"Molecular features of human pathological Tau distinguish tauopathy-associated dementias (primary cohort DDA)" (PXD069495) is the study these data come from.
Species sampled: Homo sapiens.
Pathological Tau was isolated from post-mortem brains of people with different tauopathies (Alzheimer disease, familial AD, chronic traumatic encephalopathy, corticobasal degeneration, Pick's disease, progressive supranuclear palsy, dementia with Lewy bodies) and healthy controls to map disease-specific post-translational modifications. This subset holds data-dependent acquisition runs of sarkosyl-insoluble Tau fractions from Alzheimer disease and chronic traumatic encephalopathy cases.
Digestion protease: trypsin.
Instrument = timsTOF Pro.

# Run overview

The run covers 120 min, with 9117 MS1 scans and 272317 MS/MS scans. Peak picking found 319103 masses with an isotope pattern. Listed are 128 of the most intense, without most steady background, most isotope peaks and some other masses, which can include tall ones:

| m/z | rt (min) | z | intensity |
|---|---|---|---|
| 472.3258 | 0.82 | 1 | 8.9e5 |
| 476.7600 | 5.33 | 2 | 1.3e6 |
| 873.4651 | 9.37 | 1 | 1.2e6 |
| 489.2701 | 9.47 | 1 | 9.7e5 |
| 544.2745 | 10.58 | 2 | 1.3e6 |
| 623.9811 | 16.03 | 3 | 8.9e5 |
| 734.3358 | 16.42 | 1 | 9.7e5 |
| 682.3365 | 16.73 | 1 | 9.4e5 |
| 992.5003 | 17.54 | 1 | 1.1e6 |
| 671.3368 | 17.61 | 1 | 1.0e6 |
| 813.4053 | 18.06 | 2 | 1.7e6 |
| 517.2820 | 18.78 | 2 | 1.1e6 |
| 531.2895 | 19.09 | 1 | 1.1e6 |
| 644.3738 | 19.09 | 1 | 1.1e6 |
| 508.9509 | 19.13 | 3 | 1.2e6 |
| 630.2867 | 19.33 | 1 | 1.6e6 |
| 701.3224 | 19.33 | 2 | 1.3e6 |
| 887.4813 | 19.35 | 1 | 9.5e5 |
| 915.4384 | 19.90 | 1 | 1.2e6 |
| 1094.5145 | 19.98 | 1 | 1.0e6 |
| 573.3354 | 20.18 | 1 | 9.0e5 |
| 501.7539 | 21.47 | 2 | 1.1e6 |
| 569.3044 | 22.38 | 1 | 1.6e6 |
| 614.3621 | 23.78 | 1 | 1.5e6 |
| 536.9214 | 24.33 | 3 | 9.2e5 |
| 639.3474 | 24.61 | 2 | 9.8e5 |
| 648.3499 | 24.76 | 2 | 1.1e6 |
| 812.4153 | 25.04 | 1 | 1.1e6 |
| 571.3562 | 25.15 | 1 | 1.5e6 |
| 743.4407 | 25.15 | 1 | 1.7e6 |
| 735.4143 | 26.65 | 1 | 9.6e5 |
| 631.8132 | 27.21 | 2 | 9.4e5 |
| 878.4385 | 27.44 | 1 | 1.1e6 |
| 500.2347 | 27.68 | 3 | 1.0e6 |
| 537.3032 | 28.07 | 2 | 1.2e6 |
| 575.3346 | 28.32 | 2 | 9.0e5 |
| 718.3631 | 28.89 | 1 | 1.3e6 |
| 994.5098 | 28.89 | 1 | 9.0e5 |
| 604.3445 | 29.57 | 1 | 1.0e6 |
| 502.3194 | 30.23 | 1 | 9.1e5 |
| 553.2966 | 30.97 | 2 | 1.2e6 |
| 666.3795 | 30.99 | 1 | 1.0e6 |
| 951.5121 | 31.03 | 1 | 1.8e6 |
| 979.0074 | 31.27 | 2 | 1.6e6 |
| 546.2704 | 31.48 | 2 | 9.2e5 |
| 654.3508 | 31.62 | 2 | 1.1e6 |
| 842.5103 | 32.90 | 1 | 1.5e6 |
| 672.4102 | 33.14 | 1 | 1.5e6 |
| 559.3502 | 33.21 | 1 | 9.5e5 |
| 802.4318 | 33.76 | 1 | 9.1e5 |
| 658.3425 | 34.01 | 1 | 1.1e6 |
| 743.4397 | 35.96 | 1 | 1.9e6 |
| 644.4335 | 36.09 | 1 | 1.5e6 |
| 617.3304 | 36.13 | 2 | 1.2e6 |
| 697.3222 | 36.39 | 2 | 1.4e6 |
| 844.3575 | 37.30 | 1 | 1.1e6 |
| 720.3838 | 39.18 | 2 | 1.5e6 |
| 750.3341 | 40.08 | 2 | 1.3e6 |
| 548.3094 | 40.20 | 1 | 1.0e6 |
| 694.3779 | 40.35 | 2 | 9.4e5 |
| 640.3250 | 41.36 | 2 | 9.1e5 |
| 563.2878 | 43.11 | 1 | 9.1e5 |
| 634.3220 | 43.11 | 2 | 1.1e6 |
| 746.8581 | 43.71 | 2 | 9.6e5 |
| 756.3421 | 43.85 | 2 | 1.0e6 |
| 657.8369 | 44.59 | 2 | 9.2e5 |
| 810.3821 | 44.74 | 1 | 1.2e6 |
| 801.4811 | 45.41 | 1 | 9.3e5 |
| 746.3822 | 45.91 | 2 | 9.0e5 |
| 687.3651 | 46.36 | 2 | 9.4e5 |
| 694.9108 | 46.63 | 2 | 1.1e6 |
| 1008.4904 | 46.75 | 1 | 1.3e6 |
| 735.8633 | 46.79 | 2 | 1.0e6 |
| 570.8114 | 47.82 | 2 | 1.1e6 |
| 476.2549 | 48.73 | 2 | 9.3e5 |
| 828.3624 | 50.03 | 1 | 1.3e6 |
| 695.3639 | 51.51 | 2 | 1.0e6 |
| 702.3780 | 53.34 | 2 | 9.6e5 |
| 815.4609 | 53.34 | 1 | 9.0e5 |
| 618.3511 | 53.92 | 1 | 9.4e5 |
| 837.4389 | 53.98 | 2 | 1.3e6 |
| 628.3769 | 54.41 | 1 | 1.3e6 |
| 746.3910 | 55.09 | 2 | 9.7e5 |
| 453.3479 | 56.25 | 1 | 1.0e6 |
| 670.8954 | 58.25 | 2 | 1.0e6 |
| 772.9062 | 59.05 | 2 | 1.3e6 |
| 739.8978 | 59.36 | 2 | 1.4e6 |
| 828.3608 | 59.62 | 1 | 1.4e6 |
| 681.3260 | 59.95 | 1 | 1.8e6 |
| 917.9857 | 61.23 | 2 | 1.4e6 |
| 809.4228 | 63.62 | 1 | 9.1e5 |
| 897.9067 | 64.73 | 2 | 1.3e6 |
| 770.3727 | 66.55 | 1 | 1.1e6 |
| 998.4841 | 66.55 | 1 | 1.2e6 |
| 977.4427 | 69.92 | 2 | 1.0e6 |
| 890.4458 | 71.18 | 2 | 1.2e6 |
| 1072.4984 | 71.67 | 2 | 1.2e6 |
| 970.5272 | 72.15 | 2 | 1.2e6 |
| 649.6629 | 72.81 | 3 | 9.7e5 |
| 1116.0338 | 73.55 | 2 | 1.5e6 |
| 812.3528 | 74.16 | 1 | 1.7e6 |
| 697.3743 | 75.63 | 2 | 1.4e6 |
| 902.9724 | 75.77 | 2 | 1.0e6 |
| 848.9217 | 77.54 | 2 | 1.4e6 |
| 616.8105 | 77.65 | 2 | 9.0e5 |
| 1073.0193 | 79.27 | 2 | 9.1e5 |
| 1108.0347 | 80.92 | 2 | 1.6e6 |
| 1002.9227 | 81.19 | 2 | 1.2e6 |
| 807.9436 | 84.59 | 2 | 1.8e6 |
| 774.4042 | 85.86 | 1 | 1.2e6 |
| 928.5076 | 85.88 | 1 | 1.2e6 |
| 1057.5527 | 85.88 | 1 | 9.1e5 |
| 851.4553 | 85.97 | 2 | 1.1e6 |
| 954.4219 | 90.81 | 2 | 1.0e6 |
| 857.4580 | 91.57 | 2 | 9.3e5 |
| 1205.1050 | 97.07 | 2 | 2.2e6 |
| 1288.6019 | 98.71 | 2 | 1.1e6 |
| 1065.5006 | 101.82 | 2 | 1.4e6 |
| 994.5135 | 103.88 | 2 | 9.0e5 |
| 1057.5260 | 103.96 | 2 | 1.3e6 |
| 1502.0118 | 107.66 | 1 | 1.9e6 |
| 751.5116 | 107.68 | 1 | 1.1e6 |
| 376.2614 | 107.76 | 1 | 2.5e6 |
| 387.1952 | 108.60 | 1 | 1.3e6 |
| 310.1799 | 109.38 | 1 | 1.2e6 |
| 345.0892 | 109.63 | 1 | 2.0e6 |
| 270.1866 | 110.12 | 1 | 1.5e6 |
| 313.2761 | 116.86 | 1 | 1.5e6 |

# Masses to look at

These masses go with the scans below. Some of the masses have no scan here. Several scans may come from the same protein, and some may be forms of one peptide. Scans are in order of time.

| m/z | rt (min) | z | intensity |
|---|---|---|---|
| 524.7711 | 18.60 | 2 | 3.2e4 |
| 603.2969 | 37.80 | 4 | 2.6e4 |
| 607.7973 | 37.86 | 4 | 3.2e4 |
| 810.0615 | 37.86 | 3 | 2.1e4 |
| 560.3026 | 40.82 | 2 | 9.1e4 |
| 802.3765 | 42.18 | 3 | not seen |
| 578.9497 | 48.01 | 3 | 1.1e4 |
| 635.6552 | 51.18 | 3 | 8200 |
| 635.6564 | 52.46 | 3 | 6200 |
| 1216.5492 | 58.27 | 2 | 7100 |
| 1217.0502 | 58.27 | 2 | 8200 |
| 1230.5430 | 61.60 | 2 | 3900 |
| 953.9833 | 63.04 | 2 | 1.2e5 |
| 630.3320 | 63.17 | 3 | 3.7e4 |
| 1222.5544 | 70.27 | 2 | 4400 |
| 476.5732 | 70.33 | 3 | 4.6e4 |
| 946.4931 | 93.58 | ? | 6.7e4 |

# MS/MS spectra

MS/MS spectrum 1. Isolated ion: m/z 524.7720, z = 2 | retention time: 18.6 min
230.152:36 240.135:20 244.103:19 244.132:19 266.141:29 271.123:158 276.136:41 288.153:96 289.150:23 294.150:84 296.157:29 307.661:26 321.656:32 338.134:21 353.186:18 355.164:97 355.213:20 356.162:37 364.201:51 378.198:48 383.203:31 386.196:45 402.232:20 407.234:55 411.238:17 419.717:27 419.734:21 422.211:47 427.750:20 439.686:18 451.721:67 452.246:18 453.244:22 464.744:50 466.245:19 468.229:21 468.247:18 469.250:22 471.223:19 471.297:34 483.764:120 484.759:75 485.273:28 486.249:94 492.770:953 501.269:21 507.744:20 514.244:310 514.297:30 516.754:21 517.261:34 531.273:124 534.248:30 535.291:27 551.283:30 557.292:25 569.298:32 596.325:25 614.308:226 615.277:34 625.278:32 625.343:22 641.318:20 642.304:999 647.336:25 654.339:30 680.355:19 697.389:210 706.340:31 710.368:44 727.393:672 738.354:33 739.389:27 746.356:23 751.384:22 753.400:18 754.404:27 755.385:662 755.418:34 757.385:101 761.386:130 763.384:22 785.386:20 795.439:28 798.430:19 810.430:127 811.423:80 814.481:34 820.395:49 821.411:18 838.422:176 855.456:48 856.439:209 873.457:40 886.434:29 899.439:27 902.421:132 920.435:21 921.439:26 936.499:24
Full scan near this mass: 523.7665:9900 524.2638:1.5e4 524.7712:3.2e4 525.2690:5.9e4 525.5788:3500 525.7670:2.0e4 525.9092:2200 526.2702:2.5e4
Fragment matches: 642.304 b5; 492.770 parent-64^2; 727.393 a6; 755.385 b6; 514.244 b4; 614.308 a5; 697.389 y6-64; 838.422 b7-64; 271.123 b2-17; 902.421 b7; 761.386 y6; 355.164 internal-PEQ; 288.153 b2; 486.249 a4; 294.150 y2; 451.721 b7^2; 407.234 y3; 378.198 b6^2; 276.136 y2-18; 230.152 y2-64; 471.297 y4-64; 615.277 internal-PEQIM(ox); 738.354 b6-17; 321.656 b5^2; 625.278 b5-17; 383.203 internal-RPE; 535.291 y4; 468.247 internal-PEQI
Possible identities:
1) MRPEQIM(ox)K - strong, 95%

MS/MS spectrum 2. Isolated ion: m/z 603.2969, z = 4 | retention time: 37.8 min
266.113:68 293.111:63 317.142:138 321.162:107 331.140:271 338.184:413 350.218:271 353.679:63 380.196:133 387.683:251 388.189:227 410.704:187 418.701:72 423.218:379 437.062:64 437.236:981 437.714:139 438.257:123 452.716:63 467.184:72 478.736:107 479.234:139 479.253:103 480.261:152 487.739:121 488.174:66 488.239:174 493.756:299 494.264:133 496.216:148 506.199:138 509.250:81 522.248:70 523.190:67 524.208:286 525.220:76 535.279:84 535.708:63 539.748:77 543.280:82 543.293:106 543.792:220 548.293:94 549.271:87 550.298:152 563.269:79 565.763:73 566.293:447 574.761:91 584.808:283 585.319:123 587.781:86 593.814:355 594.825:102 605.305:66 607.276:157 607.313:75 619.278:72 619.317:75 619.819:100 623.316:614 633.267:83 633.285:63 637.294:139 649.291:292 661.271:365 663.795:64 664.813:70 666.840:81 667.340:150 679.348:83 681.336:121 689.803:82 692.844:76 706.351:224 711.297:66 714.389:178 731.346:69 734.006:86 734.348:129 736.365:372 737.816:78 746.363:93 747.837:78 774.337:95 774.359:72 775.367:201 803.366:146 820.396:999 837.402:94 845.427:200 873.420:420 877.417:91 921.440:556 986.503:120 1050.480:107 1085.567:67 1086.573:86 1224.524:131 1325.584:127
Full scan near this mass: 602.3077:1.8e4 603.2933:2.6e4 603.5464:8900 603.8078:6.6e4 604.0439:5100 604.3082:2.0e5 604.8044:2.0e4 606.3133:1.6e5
Fragment matches: 820.396 y7; 623.316 y5; 921.440 y8; 566.293 y4; 873.420 b8; 338.184 y2; 736.365 b7; 593.814 b11^2; 493.756 b9^2; 584.808 b11-18^2; 350.218 b3; 706.351 y6; 845.427 a8; 410.704 y7^2; 550.298 b5; 803.366 y7-17; 380.196 internal-LHE; 1224.524 y10; 1325.584 y11; 986.503 b9; 1050.480 y9; 543.293 b10^2; 479.253 b4; 549.271 y4-17; 1086.573 b10 iso1; 679.348 b6; 1085.567 b10; 605.305 y5-18; 353.679 y6^2; 452.716 y8-17^2
Possible identities:
1) VLHEAEGHIVTC(pam)ETNT(-h2o)GEVYR - strong, 90%

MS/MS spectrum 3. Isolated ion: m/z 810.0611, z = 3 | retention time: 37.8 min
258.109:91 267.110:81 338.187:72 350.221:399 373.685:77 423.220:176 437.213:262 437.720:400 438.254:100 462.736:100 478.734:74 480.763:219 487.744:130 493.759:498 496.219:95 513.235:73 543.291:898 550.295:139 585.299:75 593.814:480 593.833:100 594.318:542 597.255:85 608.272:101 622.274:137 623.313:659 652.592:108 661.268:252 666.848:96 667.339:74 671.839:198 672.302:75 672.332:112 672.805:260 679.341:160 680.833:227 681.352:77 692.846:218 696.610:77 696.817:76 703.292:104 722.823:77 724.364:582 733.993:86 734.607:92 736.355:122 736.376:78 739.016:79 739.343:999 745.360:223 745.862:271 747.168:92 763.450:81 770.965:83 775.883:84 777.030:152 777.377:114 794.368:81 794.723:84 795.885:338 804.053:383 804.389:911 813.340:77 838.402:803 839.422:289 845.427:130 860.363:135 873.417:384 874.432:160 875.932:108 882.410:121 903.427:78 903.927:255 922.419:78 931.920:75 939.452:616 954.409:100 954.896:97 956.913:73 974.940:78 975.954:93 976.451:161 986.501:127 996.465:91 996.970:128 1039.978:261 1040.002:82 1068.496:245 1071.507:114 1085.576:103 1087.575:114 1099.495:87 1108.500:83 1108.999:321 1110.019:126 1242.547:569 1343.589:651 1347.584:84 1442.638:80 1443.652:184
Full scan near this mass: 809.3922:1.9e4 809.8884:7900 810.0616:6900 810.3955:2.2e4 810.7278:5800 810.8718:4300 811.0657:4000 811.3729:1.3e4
Compared with scan 2, this peptide measures about 18.00 Da heavier. Shared peaks include that scan's b8, b9, b9^2, b10, b10^2, b11^2, y2 and y5. Moved by the same mass: scan 2's y6 to 724.364, y7 to 838.402, y8 to 939.452, y9 to 1068.496, y10 to 1242.547.
Fragment matches: 739.343 y19^3; 804.389 parent-17^3; 543.291 b10^2; 838.402 y7; 623.313 y5; 1343.589 y11; 939.452 y8; 724.364 y6; 1242.547 y10; 594.318 b11^2 iso1; 493.759 b9^2; 593.814 b11^2; 350.221 b3; 873.417 b8; 804.053 parent-18^3; 795.885 b14^2; 745.862 b13^2 iso1; 437.213 b8^2; 1039.978 y18^2; 1068.496 y9; 680.833 b12^2; 745.360 b13^2; 671.839 b12-18^2; 679.341 b6; 777.030 y20^3; 550.295 b5; 845.427 a8; 996.970 b18^2 iso1; 986.501 b9; 736.355 b7; 1085.576 b10; 258.109 internal-AEG; 996.465 b18^2; 1099.495 y19-18^2; 1108.500 y19^2; 267.110 internal-HE; 1442.638 y12; 903.427 b16^2; 922.419 y8-17; 672.302 y11^2; 931.920 b17^2; 338.187 y2
Possible identities:
1) VLHEAEGHIVTC(pam)ETNTGEVYR - very strong, 99%

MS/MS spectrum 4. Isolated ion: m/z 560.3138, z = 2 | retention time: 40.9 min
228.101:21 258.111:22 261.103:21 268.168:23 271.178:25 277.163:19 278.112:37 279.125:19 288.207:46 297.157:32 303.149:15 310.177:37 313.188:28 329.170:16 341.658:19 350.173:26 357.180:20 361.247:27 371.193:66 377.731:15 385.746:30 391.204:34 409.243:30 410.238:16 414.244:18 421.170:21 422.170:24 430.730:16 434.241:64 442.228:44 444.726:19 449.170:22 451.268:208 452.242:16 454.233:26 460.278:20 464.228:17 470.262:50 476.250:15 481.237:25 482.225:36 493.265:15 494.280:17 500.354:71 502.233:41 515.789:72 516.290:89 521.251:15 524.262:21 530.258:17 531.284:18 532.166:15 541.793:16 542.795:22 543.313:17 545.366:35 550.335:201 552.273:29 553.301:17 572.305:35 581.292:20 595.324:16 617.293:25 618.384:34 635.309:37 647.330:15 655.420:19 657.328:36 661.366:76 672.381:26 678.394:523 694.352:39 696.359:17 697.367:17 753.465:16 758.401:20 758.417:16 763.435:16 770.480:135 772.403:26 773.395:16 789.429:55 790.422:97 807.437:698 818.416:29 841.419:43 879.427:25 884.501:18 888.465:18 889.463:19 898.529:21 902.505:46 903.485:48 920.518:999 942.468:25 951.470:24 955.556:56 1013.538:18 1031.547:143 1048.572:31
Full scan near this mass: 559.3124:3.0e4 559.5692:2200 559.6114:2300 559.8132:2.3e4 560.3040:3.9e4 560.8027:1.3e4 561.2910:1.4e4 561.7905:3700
Fragment matches: 920.518 y7; 807.437 y6; 678.394 y5; 451.268 y3; 550.335 y4; 1031.547 y8-17; 790.422 y6-17; 516.290 y8-18^2 iso1; 661.366 y5-17; 515.789 y8-18^2; 371.193 internal-QLE; 434.241 y3-17; 789.429 y6-18; 470.262 internal-LEQV; 903.485 y7-17; 288.207 y2; 902.505 y7-18; 442.228 b4; 1048.572 y8; 552.273 b5-18; 313.188 b3; 271.178 y2-17; 258.111 internal-EQ; 357.180 internal-EQV
Possible identities:
1) AQLEQVYIR - very strong, 99%

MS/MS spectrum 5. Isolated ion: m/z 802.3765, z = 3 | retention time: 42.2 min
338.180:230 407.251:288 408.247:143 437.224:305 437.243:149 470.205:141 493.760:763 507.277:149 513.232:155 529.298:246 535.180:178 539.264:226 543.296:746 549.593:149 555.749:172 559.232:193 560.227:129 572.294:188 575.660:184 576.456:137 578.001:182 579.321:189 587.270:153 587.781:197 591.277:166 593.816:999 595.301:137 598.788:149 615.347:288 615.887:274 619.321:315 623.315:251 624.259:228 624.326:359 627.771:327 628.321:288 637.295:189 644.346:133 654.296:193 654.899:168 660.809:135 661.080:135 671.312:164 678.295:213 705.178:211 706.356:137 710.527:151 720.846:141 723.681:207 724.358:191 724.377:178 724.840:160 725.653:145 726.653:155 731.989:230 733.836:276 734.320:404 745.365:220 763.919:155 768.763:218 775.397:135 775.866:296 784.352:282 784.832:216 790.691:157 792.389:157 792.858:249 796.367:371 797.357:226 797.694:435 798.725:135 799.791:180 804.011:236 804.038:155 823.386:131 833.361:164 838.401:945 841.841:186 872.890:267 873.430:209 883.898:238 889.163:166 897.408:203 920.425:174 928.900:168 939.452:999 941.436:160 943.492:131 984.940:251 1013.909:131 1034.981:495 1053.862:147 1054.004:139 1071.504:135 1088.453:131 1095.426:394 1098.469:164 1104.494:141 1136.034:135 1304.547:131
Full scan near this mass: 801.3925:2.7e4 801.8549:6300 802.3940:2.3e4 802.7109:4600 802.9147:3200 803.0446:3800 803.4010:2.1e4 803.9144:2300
Compared with scan 3, this peptide measures about 23.05 Da lighter. Recurring here: that scan's b9^2, b10^2, b11^2, y2, y5, y6, y7 and y8. Moved by the same mass, divided by the ion's charge: that scan's b13^2 to 733.836, b14^2 to 784.352, b18^2 to 984.940.
Fragment matches: 593.816 b11^2; 939.452 y8; 838.401 y7; 493.760 b9^2; 543.296 b10^2; 796.367 parent-18^3; 784.352 b14^2; 733.836 b13^2; 623.315 y5; 984.940 b18^2; 338.180 y2; 873.430 b8; 724.358 y6; 920.425 b17^2; 724.840 b13-18^2; 437.243 y3; 706.356 y6-18; 1088.453 y19-17^2
Possible identities:
1) VLHEAEGHIVTC(triox)ETNTGEVYR - moderate, 80%
2) other - very weak, 20%

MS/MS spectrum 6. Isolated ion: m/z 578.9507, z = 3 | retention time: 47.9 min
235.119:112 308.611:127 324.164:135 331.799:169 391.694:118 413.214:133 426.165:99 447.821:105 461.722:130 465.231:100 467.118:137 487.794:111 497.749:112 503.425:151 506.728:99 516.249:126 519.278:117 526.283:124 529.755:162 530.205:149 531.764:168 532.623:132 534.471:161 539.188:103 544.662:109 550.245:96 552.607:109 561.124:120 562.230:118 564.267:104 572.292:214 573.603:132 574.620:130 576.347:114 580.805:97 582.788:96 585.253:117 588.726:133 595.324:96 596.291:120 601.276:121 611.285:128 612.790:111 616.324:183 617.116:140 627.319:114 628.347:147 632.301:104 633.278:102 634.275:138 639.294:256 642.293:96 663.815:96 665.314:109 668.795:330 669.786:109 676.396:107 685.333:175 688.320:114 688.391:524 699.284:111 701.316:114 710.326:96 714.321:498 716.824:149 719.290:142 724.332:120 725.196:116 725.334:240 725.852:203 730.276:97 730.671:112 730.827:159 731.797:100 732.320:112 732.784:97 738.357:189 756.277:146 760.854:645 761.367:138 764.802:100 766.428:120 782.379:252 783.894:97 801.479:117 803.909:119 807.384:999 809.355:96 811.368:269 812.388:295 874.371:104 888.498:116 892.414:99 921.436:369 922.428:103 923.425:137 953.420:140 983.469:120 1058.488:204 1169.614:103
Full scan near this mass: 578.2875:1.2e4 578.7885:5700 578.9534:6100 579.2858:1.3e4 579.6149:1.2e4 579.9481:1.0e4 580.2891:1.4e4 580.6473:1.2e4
Fragment matches: 807.384 y7; 760.854 y13^2; 921.436 y8; 668.795 y11^2; 811.368 y14^2; 639.294 y5; 725.334 y12^2; 1058.488 y9; 529.755 y9^2; 530.205 internal-DYHN; 716.824 y12-17^2; 611.285 y10^2; 710.326 y6
Possible identities:
1) LTALDYHNPAGFNC(pam)K - very strong, 99%

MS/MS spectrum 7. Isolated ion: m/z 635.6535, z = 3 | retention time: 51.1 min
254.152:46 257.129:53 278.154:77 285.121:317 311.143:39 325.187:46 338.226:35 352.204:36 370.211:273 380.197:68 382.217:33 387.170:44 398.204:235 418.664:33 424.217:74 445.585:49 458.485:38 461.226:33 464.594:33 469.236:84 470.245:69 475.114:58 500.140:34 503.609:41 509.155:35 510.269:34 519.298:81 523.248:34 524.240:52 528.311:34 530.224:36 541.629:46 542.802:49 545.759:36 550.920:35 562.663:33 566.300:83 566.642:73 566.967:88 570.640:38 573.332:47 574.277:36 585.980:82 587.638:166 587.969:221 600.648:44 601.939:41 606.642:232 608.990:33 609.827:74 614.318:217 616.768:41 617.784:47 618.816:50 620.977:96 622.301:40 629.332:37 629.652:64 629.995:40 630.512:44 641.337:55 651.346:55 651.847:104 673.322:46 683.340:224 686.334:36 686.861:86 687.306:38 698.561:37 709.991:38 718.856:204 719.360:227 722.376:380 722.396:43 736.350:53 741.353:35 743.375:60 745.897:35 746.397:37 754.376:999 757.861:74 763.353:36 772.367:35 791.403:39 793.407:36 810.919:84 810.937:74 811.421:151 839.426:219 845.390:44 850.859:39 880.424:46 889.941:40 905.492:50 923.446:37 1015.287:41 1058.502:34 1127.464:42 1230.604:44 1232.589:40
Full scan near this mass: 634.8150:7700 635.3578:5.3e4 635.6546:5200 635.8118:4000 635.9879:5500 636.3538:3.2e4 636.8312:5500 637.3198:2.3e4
Fragment matches: 754.376 y13^2; 722.376 y13-64^2; 285.121 b4; 370.211 a5; 398.204 b5; 719.360 y12^2 iso1; 683.340 y11^2; 839.426 y15^2; 614.318 parent-64^3; 718.856 y12^2; 811.421 y14^2 iso1; 686.861 y12-64^2; 810.919 y14^2; 469.236 b6; 566.300 y9^2; 519.298 y4; 278.154 y2; 757.861 b15^2; 609.827 y10^2; 380.197 b5-18; 629.652 parent-18^3; 889.941 y16^2; 687.306 b8
Possible identities:
1) S(-h2o)GTGIAAM(ox)SVMRPEQIMK - weak, 50%
2) SGT(-h2o)GIAAM(ox)SVMRPEQIMK - very weak, 35%
3) other - very weak, 15%
The peaks do not settle the modification site.

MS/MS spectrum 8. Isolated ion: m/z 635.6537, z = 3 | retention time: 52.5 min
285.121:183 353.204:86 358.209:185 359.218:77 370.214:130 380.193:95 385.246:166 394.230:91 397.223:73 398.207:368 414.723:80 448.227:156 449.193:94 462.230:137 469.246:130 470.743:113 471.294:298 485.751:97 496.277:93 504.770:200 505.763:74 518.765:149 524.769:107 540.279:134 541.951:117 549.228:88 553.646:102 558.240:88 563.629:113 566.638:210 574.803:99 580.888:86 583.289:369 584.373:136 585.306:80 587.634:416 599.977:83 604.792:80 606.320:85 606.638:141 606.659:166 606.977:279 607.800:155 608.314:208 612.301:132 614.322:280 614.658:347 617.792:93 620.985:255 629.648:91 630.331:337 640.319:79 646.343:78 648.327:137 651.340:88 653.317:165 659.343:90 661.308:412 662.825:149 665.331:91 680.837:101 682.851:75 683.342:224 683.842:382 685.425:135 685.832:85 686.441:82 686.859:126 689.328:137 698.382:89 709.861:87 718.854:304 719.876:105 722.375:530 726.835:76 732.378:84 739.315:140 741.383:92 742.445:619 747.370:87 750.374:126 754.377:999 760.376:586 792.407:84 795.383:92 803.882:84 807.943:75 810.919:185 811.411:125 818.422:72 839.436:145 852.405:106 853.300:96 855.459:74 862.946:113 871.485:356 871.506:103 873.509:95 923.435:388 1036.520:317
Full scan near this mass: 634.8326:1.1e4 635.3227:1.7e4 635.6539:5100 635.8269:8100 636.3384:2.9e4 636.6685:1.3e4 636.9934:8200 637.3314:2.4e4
Fragment matches: 754.377 y13^2; 722.375 y13-64^2; 398.207 b5; 614.658 parent-64^3 iso1; 630.331 y5-18; 718.854 y12^2; 614.322 parent-64^3; 683.342 y11^2; 810.919 y14^2; 285.121 b4; 653.317 b8-18; 839.436 y15^2; 540.279 b7; 469.246 b6; 686.859 y12-64^2; 524.769 y8^2; 380.193 b5-18; 629.648 parent-18^3; 651.340 y11-64^2; 709.861 y12-18^2
Possible identities:
1) S(-h2o)GTGIAAMSVM(ox)RPEQIMK - very weak, 20%
2) SGT(-h2o)GIAAMSVMRPEQIM(ox)K - very weak, 10%
3) S(-h2o)GTGIAAMSVMRPEQIM(ox)K - very weak, 10%
4) other - weak, 60%
The peaks do not settle the modification site.

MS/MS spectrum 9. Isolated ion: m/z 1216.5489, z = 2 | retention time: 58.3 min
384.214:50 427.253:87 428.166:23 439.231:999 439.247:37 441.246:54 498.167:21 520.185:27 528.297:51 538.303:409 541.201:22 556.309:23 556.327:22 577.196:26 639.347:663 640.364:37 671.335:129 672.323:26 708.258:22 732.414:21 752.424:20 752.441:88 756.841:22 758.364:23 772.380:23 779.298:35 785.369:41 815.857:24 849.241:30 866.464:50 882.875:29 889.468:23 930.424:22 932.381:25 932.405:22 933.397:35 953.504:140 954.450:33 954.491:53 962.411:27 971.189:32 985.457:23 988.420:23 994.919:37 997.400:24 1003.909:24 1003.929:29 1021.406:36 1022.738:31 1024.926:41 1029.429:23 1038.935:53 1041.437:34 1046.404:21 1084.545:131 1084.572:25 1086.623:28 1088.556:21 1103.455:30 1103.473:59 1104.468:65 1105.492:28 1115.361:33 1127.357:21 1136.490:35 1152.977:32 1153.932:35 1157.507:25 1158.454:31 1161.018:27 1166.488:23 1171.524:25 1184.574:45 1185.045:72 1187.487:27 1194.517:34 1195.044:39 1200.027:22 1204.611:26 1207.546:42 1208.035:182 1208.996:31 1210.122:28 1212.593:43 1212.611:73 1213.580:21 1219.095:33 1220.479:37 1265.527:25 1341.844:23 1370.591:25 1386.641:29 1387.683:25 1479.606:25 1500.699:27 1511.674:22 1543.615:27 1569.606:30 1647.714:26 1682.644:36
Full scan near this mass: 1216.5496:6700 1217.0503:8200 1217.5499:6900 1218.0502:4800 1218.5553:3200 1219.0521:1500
Fragment matches: 439.231 y3; 639.347 y5; 538.303 y4; 1208.035 parent-17^2; 953.504 y8; 1084.545 y9; 671.335 b6; 427.253 b4; 1212.611 y10; 1103.473 y18^2; 1038.935 y17^2; 866.464 y7; 1207.546 parent-18^2; 785.369 b7; 1220.479 b10; 994.919 y16-17^2; 1386.641 y11; 1500.699 y12; 1647.714 y13; 1479.606 b12; 815.857 y13-17^2; 1029.429 b9-17; 556.309 b5; 932.405 b8; 752.424 y6
Possible identities:
1) LIEAEDNM(ox)NC(pam)QMSNITVTYR - very strong, 99%

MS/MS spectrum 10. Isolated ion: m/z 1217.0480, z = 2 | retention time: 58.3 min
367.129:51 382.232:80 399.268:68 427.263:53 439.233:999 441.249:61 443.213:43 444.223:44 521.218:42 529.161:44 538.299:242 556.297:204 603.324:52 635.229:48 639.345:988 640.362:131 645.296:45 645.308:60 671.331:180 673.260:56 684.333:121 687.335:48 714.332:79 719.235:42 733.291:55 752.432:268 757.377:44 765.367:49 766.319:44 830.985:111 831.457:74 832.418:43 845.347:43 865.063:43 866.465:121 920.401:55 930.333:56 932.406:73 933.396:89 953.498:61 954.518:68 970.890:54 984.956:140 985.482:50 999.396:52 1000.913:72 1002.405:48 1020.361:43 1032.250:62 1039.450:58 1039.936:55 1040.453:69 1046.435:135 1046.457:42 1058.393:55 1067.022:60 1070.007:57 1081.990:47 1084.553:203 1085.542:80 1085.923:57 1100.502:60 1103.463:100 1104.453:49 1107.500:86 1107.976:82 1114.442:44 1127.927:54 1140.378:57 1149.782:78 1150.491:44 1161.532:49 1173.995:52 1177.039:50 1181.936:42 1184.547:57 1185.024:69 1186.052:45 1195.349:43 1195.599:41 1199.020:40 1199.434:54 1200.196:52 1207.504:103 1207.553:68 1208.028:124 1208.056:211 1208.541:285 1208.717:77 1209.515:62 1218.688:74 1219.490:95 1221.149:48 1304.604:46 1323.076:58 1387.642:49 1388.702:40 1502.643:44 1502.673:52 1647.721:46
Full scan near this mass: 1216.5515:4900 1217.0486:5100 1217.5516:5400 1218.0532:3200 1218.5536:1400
Fragment matches: 439.233 y3; 639.345 y5; 752.432 y6; 538.299 y4; 1208.056 parent-18^2 iso1; 556.297 b5; 1084.553 y9; 671.331 b6; 1046.435 b9; 1208.028 parent-17^2; 866.465 y7; 1103.463 y18^2; 932.406 b8; 1207.553 parent-18^2; 953.498 y8; 1184.547 parent-64^2; 427.263 b4; 1647.721 y13; 443.213 internal-IEAE; 1195.599 y10-17
Possible identities:
1) LIEAEDNM(ox)NC(pam)QMSNITVTYR isolated at M+1 - weak, 60%
2) LIEAEDNM(ox)NC(pam)Q(deam)MSNITVTYR - very weak, 25%
3) other - very weak, 15%
Either deamidation, or the instrument picked a heavier isotope.

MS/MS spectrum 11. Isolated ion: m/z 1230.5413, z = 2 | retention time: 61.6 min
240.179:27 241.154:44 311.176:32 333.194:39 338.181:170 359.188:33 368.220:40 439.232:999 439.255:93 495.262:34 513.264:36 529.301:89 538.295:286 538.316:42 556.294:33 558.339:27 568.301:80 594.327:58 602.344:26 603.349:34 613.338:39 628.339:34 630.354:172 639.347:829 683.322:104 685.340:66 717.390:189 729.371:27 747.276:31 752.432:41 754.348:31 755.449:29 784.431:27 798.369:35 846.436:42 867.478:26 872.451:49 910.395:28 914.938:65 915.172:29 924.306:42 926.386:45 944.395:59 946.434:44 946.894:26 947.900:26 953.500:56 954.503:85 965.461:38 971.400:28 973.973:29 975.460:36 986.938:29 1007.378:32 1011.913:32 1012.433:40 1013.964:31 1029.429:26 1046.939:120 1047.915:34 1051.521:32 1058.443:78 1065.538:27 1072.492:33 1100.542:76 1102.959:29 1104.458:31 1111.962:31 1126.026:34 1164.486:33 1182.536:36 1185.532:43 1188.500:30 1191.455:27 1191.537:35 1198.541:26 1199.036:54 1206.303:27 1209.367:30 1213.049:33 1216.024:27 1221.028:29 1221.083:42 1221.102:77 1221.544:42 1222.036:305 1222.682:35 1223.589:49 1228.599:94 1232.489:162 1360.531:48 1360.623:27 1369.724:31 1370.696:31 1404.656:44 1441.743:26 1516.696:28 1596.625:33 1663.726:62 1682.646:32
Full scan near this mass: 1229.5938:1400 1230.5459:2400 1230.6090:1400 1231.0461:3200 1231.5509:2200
Compared with scan 9, this peptide measures about 27.98 Da heavier. Recurring here: that scan's y3, y4, y5, y6 and y8.
Fragment matches: 439.232 y3; 639.347 y5; 1222.036 parent-17^2; 538.295 y4; 338.181 y2; 1232.489 b10; 1228.599 y10; 1058.443 b9; 1100.542 y9; 944.395 b8; 953.500 y8; 1199.036 parent-64^2 iso1; 1360.531 b11; 926.386 b8-18; 1221.544 parent-18^2; 752.432 y6; 1516.696 y12; 1198.541 parent-64^2
Possible identities:
1) (fo)-LIEAEDNMNC(pam)QM(ox)SNITVTYR - moderate, 70%
2) other - very weak, 30%

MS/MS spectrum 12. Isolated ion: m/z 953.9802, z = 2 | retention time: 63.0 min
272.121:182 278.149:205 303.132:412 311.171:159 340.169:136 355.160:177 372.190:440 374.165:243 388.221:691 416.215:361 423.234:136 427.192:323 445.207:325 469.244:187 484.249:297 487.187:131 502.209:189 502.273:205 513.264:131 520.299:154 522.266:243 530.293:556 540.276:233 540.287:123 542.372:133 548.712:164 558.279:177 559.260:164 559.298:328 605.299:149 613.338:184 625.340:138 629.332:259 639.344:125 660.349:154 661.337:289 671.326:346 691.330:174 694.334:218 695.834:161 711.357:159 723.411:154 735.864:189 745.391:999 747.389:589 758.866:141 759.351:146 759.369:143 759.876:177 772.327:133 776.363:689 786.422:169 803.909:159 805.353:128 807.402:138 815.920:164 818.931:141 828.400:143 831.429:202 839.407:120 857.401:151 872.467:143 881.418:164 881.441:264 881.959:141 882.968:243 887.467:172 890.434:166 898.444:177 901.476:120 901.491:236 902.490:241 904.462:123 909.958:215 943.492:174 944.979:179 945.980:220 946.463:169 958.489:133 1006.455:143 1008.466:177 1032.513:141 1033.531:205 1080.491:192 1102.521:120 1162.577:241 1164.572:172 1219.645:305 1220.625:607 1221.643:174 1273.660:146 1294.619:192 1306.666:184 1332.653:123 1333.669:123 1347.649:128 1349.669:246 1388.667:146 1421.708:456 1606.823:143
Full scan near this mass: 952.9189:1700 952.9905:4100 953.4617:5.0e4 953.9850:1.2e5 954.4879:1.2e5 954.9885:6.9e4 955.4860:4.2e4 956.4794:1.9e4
Fragment matches: 745.391 y6; 388.221 a5; 776.363 b9; 530.293 a7; 303.132 b4; 416.215 b5; 671.326 b8-18; 1349.669 y11; 902.490 y7 iso1; 1162.577 b12; 901.491 y7; 540.276 b7-18; 278.149 y2; 502.273 y4-17; 831.429 y15^2; 469.244 b6-18; 944.979 parent-18^2; 355.160 internal-PEQ; 558.279 b7; 759.876 b15^2 iso2; 1388.667 b14; 759.369 b15^2 iso1; 1006.455 b11; 758.866 b15^2; 881.959 y16^2; 1032.513 y8; 1332.653 y11-17; 901.476 y17-18^2
Possible identities:
1) SGTGIAAMSVMRPEQIMK - very strong, 99%

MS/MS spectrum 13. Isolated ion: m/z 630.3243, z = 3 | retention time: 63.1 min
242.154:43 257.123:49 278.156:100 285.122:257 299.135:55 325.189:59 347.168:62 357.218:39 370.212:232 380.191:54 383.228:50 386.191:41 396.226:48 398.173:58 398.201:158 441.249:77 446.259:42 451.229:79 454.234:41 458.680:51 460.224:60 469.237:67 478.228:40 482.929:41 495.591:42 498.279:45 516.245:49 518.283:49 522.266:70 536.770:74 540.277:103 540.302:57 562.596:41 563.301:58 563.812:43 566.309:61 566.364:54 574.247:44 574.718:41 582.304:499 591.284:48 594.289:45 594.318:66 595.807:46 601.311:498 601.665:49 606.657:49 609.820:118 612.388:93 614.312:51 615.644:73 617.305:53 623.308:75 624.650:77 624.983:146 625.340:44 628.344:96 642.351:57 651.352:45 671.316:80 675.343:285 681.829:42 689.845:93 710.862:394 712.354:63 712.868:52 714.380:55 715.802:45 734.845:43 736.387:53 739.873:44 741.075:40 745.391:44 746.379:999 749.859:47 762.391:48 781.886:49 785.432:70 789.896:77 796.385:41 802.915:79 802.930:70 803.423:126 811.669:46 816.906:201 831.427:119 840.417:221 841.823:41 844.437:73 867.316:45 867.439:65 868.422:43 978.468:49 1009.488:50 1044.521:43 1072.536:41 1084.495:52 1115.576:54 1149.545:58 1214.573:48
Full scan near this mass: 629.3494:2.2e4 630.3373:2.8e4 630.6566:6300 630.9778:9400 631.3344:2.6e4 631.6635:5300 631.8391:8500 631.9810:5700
Compared with scan 12, the neutral mass is about 17.99 Da lighter. Shared peaks include scan 12's y2, y6 and y15^2. Moved by the same mass, divided by the ion's charge: scan 12's b7 to 540.277, b15^2 to 749.859.
Fragment matches: 746.379 y13^2; 582.304 y16^3; 601.311 y10-17^2; 710.862 y12^2; 675.343 y11^2; 285.122 b4; 398.201 b5; 624.983 parent-17^3 iso1; 803.423 y14^2 iso1; 831.427 y15^2; 609.820 y10^2; 540.277 b7; 278.156 y2; 671.316 b8; 451.229 b6-18; 802.915 y14^2; 624.650 parent-17^3; 522.266 b7-18; 469.237 b6; 566.309 y9^2; 325.189 internal-T(-h2o)GIA; 380.191 b5-18; 257.123 a4; 749.859 b15^2; 745.391 y6
Possible identities:
1) SGT(-h2o)GIAAMSVMRPEQIMK - weak, 50%
2) S(-h2o)GTGIAAMSVMRPEQIMK - very weak, 35%
The peaks do not settle the modification site.

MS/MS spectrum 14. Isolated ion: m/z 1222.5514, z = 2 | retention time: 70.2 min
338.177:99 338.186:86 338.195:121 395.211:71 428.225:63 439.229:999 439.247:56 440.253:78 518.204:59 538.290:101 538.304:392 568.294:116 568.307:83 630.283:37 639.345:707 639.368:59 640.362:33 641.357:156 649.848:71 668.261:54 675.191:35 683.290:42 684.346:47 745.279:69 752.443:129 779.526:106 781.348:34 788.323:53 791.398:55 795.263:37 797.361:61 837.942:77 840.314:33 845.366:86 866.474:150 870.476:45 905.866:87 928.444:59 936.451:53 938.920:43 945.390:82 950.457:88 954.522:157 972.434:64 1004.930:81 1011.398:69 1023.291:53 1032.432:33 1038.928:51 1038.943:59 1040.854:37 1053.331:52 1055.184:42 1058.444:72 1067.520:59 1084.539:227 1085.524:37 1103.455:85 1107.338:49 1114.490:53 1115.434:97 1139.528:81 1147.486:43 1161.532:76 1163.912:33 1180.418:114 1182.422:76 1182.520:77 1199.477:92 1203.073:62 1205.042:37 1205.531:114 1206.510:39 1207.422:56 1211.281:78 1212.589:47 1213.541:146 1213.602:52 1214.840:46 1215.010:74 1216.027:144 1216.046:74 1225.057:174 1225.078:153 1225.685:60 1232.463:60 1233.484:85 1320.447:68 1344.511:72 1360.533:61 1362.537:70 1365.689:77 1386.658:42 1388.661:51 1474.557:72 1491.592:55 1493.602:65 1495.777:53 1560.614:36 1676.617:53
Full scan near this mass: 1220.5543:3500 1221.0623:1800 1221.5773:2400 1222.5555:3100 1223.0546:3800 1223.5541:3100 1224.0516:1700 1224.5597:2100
Fragment matches: 439.229 y3; 639.345 y5; 538.304 y4; 1084.539 y9; 866.474 y7; 1213.541 parent-18^2; 752.443 y6; 338.186 y2; 1058.444 b9; 1474.557 b12-17; 1360.533 b11; 1067.520 y9-17; 1491.592 b12; 1213.602 y10 iso1; 1212.589 y10; 1386.658 y11; 1560.614 b13-18
Possible identities:
1) (fo)-LIEAEDNMNC(pam)QMSNITVTYR - weak, 45%
2) other - weak, 55%

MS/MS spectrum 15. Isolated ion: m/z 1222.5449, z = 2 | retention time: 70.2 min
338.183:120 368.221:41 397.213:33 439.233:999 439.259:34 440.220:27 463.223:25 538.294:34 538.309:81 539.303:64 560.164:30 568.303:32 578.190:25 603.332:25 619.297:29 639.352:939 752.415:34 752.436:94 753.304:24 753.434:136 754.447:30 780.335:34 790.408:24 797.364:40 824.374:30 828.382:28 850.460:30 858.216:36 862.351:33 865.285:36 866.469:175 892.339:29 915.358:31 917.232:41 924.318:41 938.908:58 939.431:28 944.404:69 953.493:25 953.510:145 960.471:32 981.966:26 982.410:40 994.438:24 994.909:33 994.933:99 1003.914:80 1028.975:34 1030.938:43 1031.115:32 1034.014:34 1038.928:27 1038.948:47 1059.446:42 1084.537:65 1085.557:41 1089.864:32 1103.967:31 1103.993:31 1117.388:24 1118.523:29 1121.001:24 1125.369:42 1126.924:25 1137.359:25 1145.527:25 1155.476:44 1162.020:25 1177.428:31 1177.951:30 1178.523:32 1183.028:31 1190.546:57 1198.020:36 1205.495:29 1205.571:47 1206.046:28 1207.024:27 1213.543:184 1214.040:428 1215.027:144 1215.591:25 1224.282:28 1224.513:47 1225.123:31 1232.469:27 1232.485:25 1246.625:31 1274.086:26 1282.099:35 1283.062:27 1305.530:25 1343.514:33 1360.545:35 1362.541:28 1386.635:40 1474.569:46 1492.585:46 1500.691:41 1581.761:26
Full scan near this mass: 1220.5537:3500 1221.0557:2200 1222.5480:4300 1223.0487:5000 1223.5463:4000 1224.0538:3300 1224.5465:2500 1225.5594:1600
Against scan 9, the neutral mass is about 11.99 Da heavier. Shared peaks include that scan's y4, y5, y6, y7, y8, y9, y11 and y12. Moved by the same mass: scan 9's b8 to 944.404, b10 to 1232.485.
Fragment matches: 439.233 y3; 639.352 y5; 1214.040 parent-17^2; 1213.543 parent-18^2; 866.469 y7; 953.510 y8; 338.183 y2; 752.436 y6; 944.404 b8; 1084.537 y9; 1474.569 b12-17; 1030.938 y17^2; 1500.691 y12; 1386.635 y11; 1360.545 b11; 538.294 y4; 1343.514 b11-17; 1232.485 b10
Possible identities:
1) (fo)-LIEAEDNMNC(pam)QMSNITVTYR - moderate, 75%
2) other - very weak, 25%

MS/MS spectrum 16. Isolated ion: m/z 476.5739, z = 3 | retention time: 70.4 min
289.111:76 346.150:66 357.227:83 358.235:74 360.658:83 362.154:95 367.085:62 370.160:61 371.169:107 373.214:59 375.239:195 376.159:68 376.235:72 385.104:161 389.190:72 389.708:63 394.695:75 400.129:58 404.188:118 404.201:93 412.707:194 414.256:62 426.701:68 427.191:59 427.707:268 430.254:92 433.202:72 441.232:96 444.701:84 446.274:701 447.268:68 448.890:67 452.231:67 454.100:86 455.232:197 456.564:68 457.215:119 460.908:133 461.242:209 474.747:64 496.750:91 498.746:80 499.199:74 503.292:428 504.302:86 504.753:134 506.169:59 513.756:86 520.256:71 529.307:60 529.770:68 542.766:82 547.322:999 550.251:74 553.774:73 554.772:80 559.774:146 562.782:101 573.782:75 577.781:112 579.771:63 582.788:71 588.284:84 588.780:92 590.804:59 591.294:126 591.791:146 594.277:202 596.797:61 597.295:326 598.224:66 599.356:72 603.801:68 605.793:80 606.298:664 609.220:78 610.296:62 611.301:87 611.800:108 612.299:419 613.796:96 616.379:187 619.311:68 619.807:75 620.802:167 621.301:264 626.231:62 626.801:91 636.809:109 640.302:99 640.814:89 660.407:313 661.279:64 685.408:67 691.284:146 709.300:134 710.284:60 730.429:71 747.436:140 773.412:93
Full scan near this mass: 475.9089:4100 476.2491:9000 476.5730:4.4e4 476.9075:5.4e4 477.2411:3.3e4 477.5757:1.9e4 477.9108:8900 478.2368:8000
Fragment matches: none made
Possible identities: unassigned

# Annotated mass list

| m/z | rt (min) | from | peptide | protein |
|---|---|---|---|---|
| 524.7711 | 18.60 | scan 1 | MRPEQIM(ox)K | ATP6V0C |
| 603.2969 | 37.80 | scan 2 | VLHEAEGHIVTC(pam)ETNT(-h2o)GEVYR | SNRPD3 |
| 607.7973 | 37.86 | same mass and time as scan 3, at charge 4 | VLHEAEGHIVTC(pam)ETNTGEVYR | SNRPD3 |
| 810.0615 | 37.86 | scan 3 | VLHEAEGHIVTC(pam)ETNTGEVYR | SNRPD3 |
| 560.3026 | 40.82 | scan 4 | AQLEQVYIR | SNRPD3 |
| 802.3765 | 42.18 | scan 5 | VLHEAEGHIVTC(triox)ETNTGEVYR (uncertain) | SNRPD3, if the peptide is right |
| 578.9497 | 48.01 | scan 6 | LTALDYHNPAGFNC(pam)K | RTRAF |
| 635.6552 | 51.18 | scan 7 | S(-h2o)GTGIAAM(ox)SVMRPEQIMK (site uncertain) | ATP6V0C |
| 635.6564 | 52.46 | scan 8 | S(-h2o)GTGIAAMSVM(ox)RPEQIMK (only a guess) | ATP6V0C, if the peptide is right |
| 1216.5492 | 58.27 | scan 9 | LIEAEDNM(ox)NC(pam)QMSNITVTYR | SNRPD3 |
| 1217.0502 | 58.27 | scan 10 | LIEAEDNM(ox)NC(pam)QMSNITVTYR isolated at M+1 (uncertain) | SNRPD3 |
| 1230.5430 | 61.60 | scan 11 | (fo)-LIEAEDNMNC(pam)QM(ox)SNITVTYR (uncertain) | SNRPD3, if the peptide is right |
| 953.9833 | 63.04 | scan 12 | SGTGIAAMSVMRPEQIMK | ATP6V0C |
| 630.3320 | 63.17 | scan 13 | SGT(-h2o)GIAAMSVMRPEQIMK (site uncertain) | ATP6V0C |
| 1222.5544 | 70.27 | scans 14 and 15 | (fo)-LIEAEDNMNC(pam)QMSNITVTYR (uncertain) | SNRPD3, if the peptide is right |
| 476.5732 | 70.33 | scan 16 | no label | - |
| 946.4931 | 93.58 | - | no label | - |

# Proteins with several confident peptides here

- Scans 1, 7, 12 and 13: 2 peptides of V-type proton ATPase 16 kDa proteolipid subunit c (ATP6V0C, P27449). These scans cover residues 37-54 of its 155 residues. Scan 8 may belong here too.
- Scans 2, 3, 4, 9 and 10: 3 peptides of Small nuclear ribonucleoprotein Sm D3 (SNRPD3, P62318). These scans cover residues 9-29, 32-51 and 56-64 of its 126 residues. Scans 5, 11, 14 and 15 may belong here too.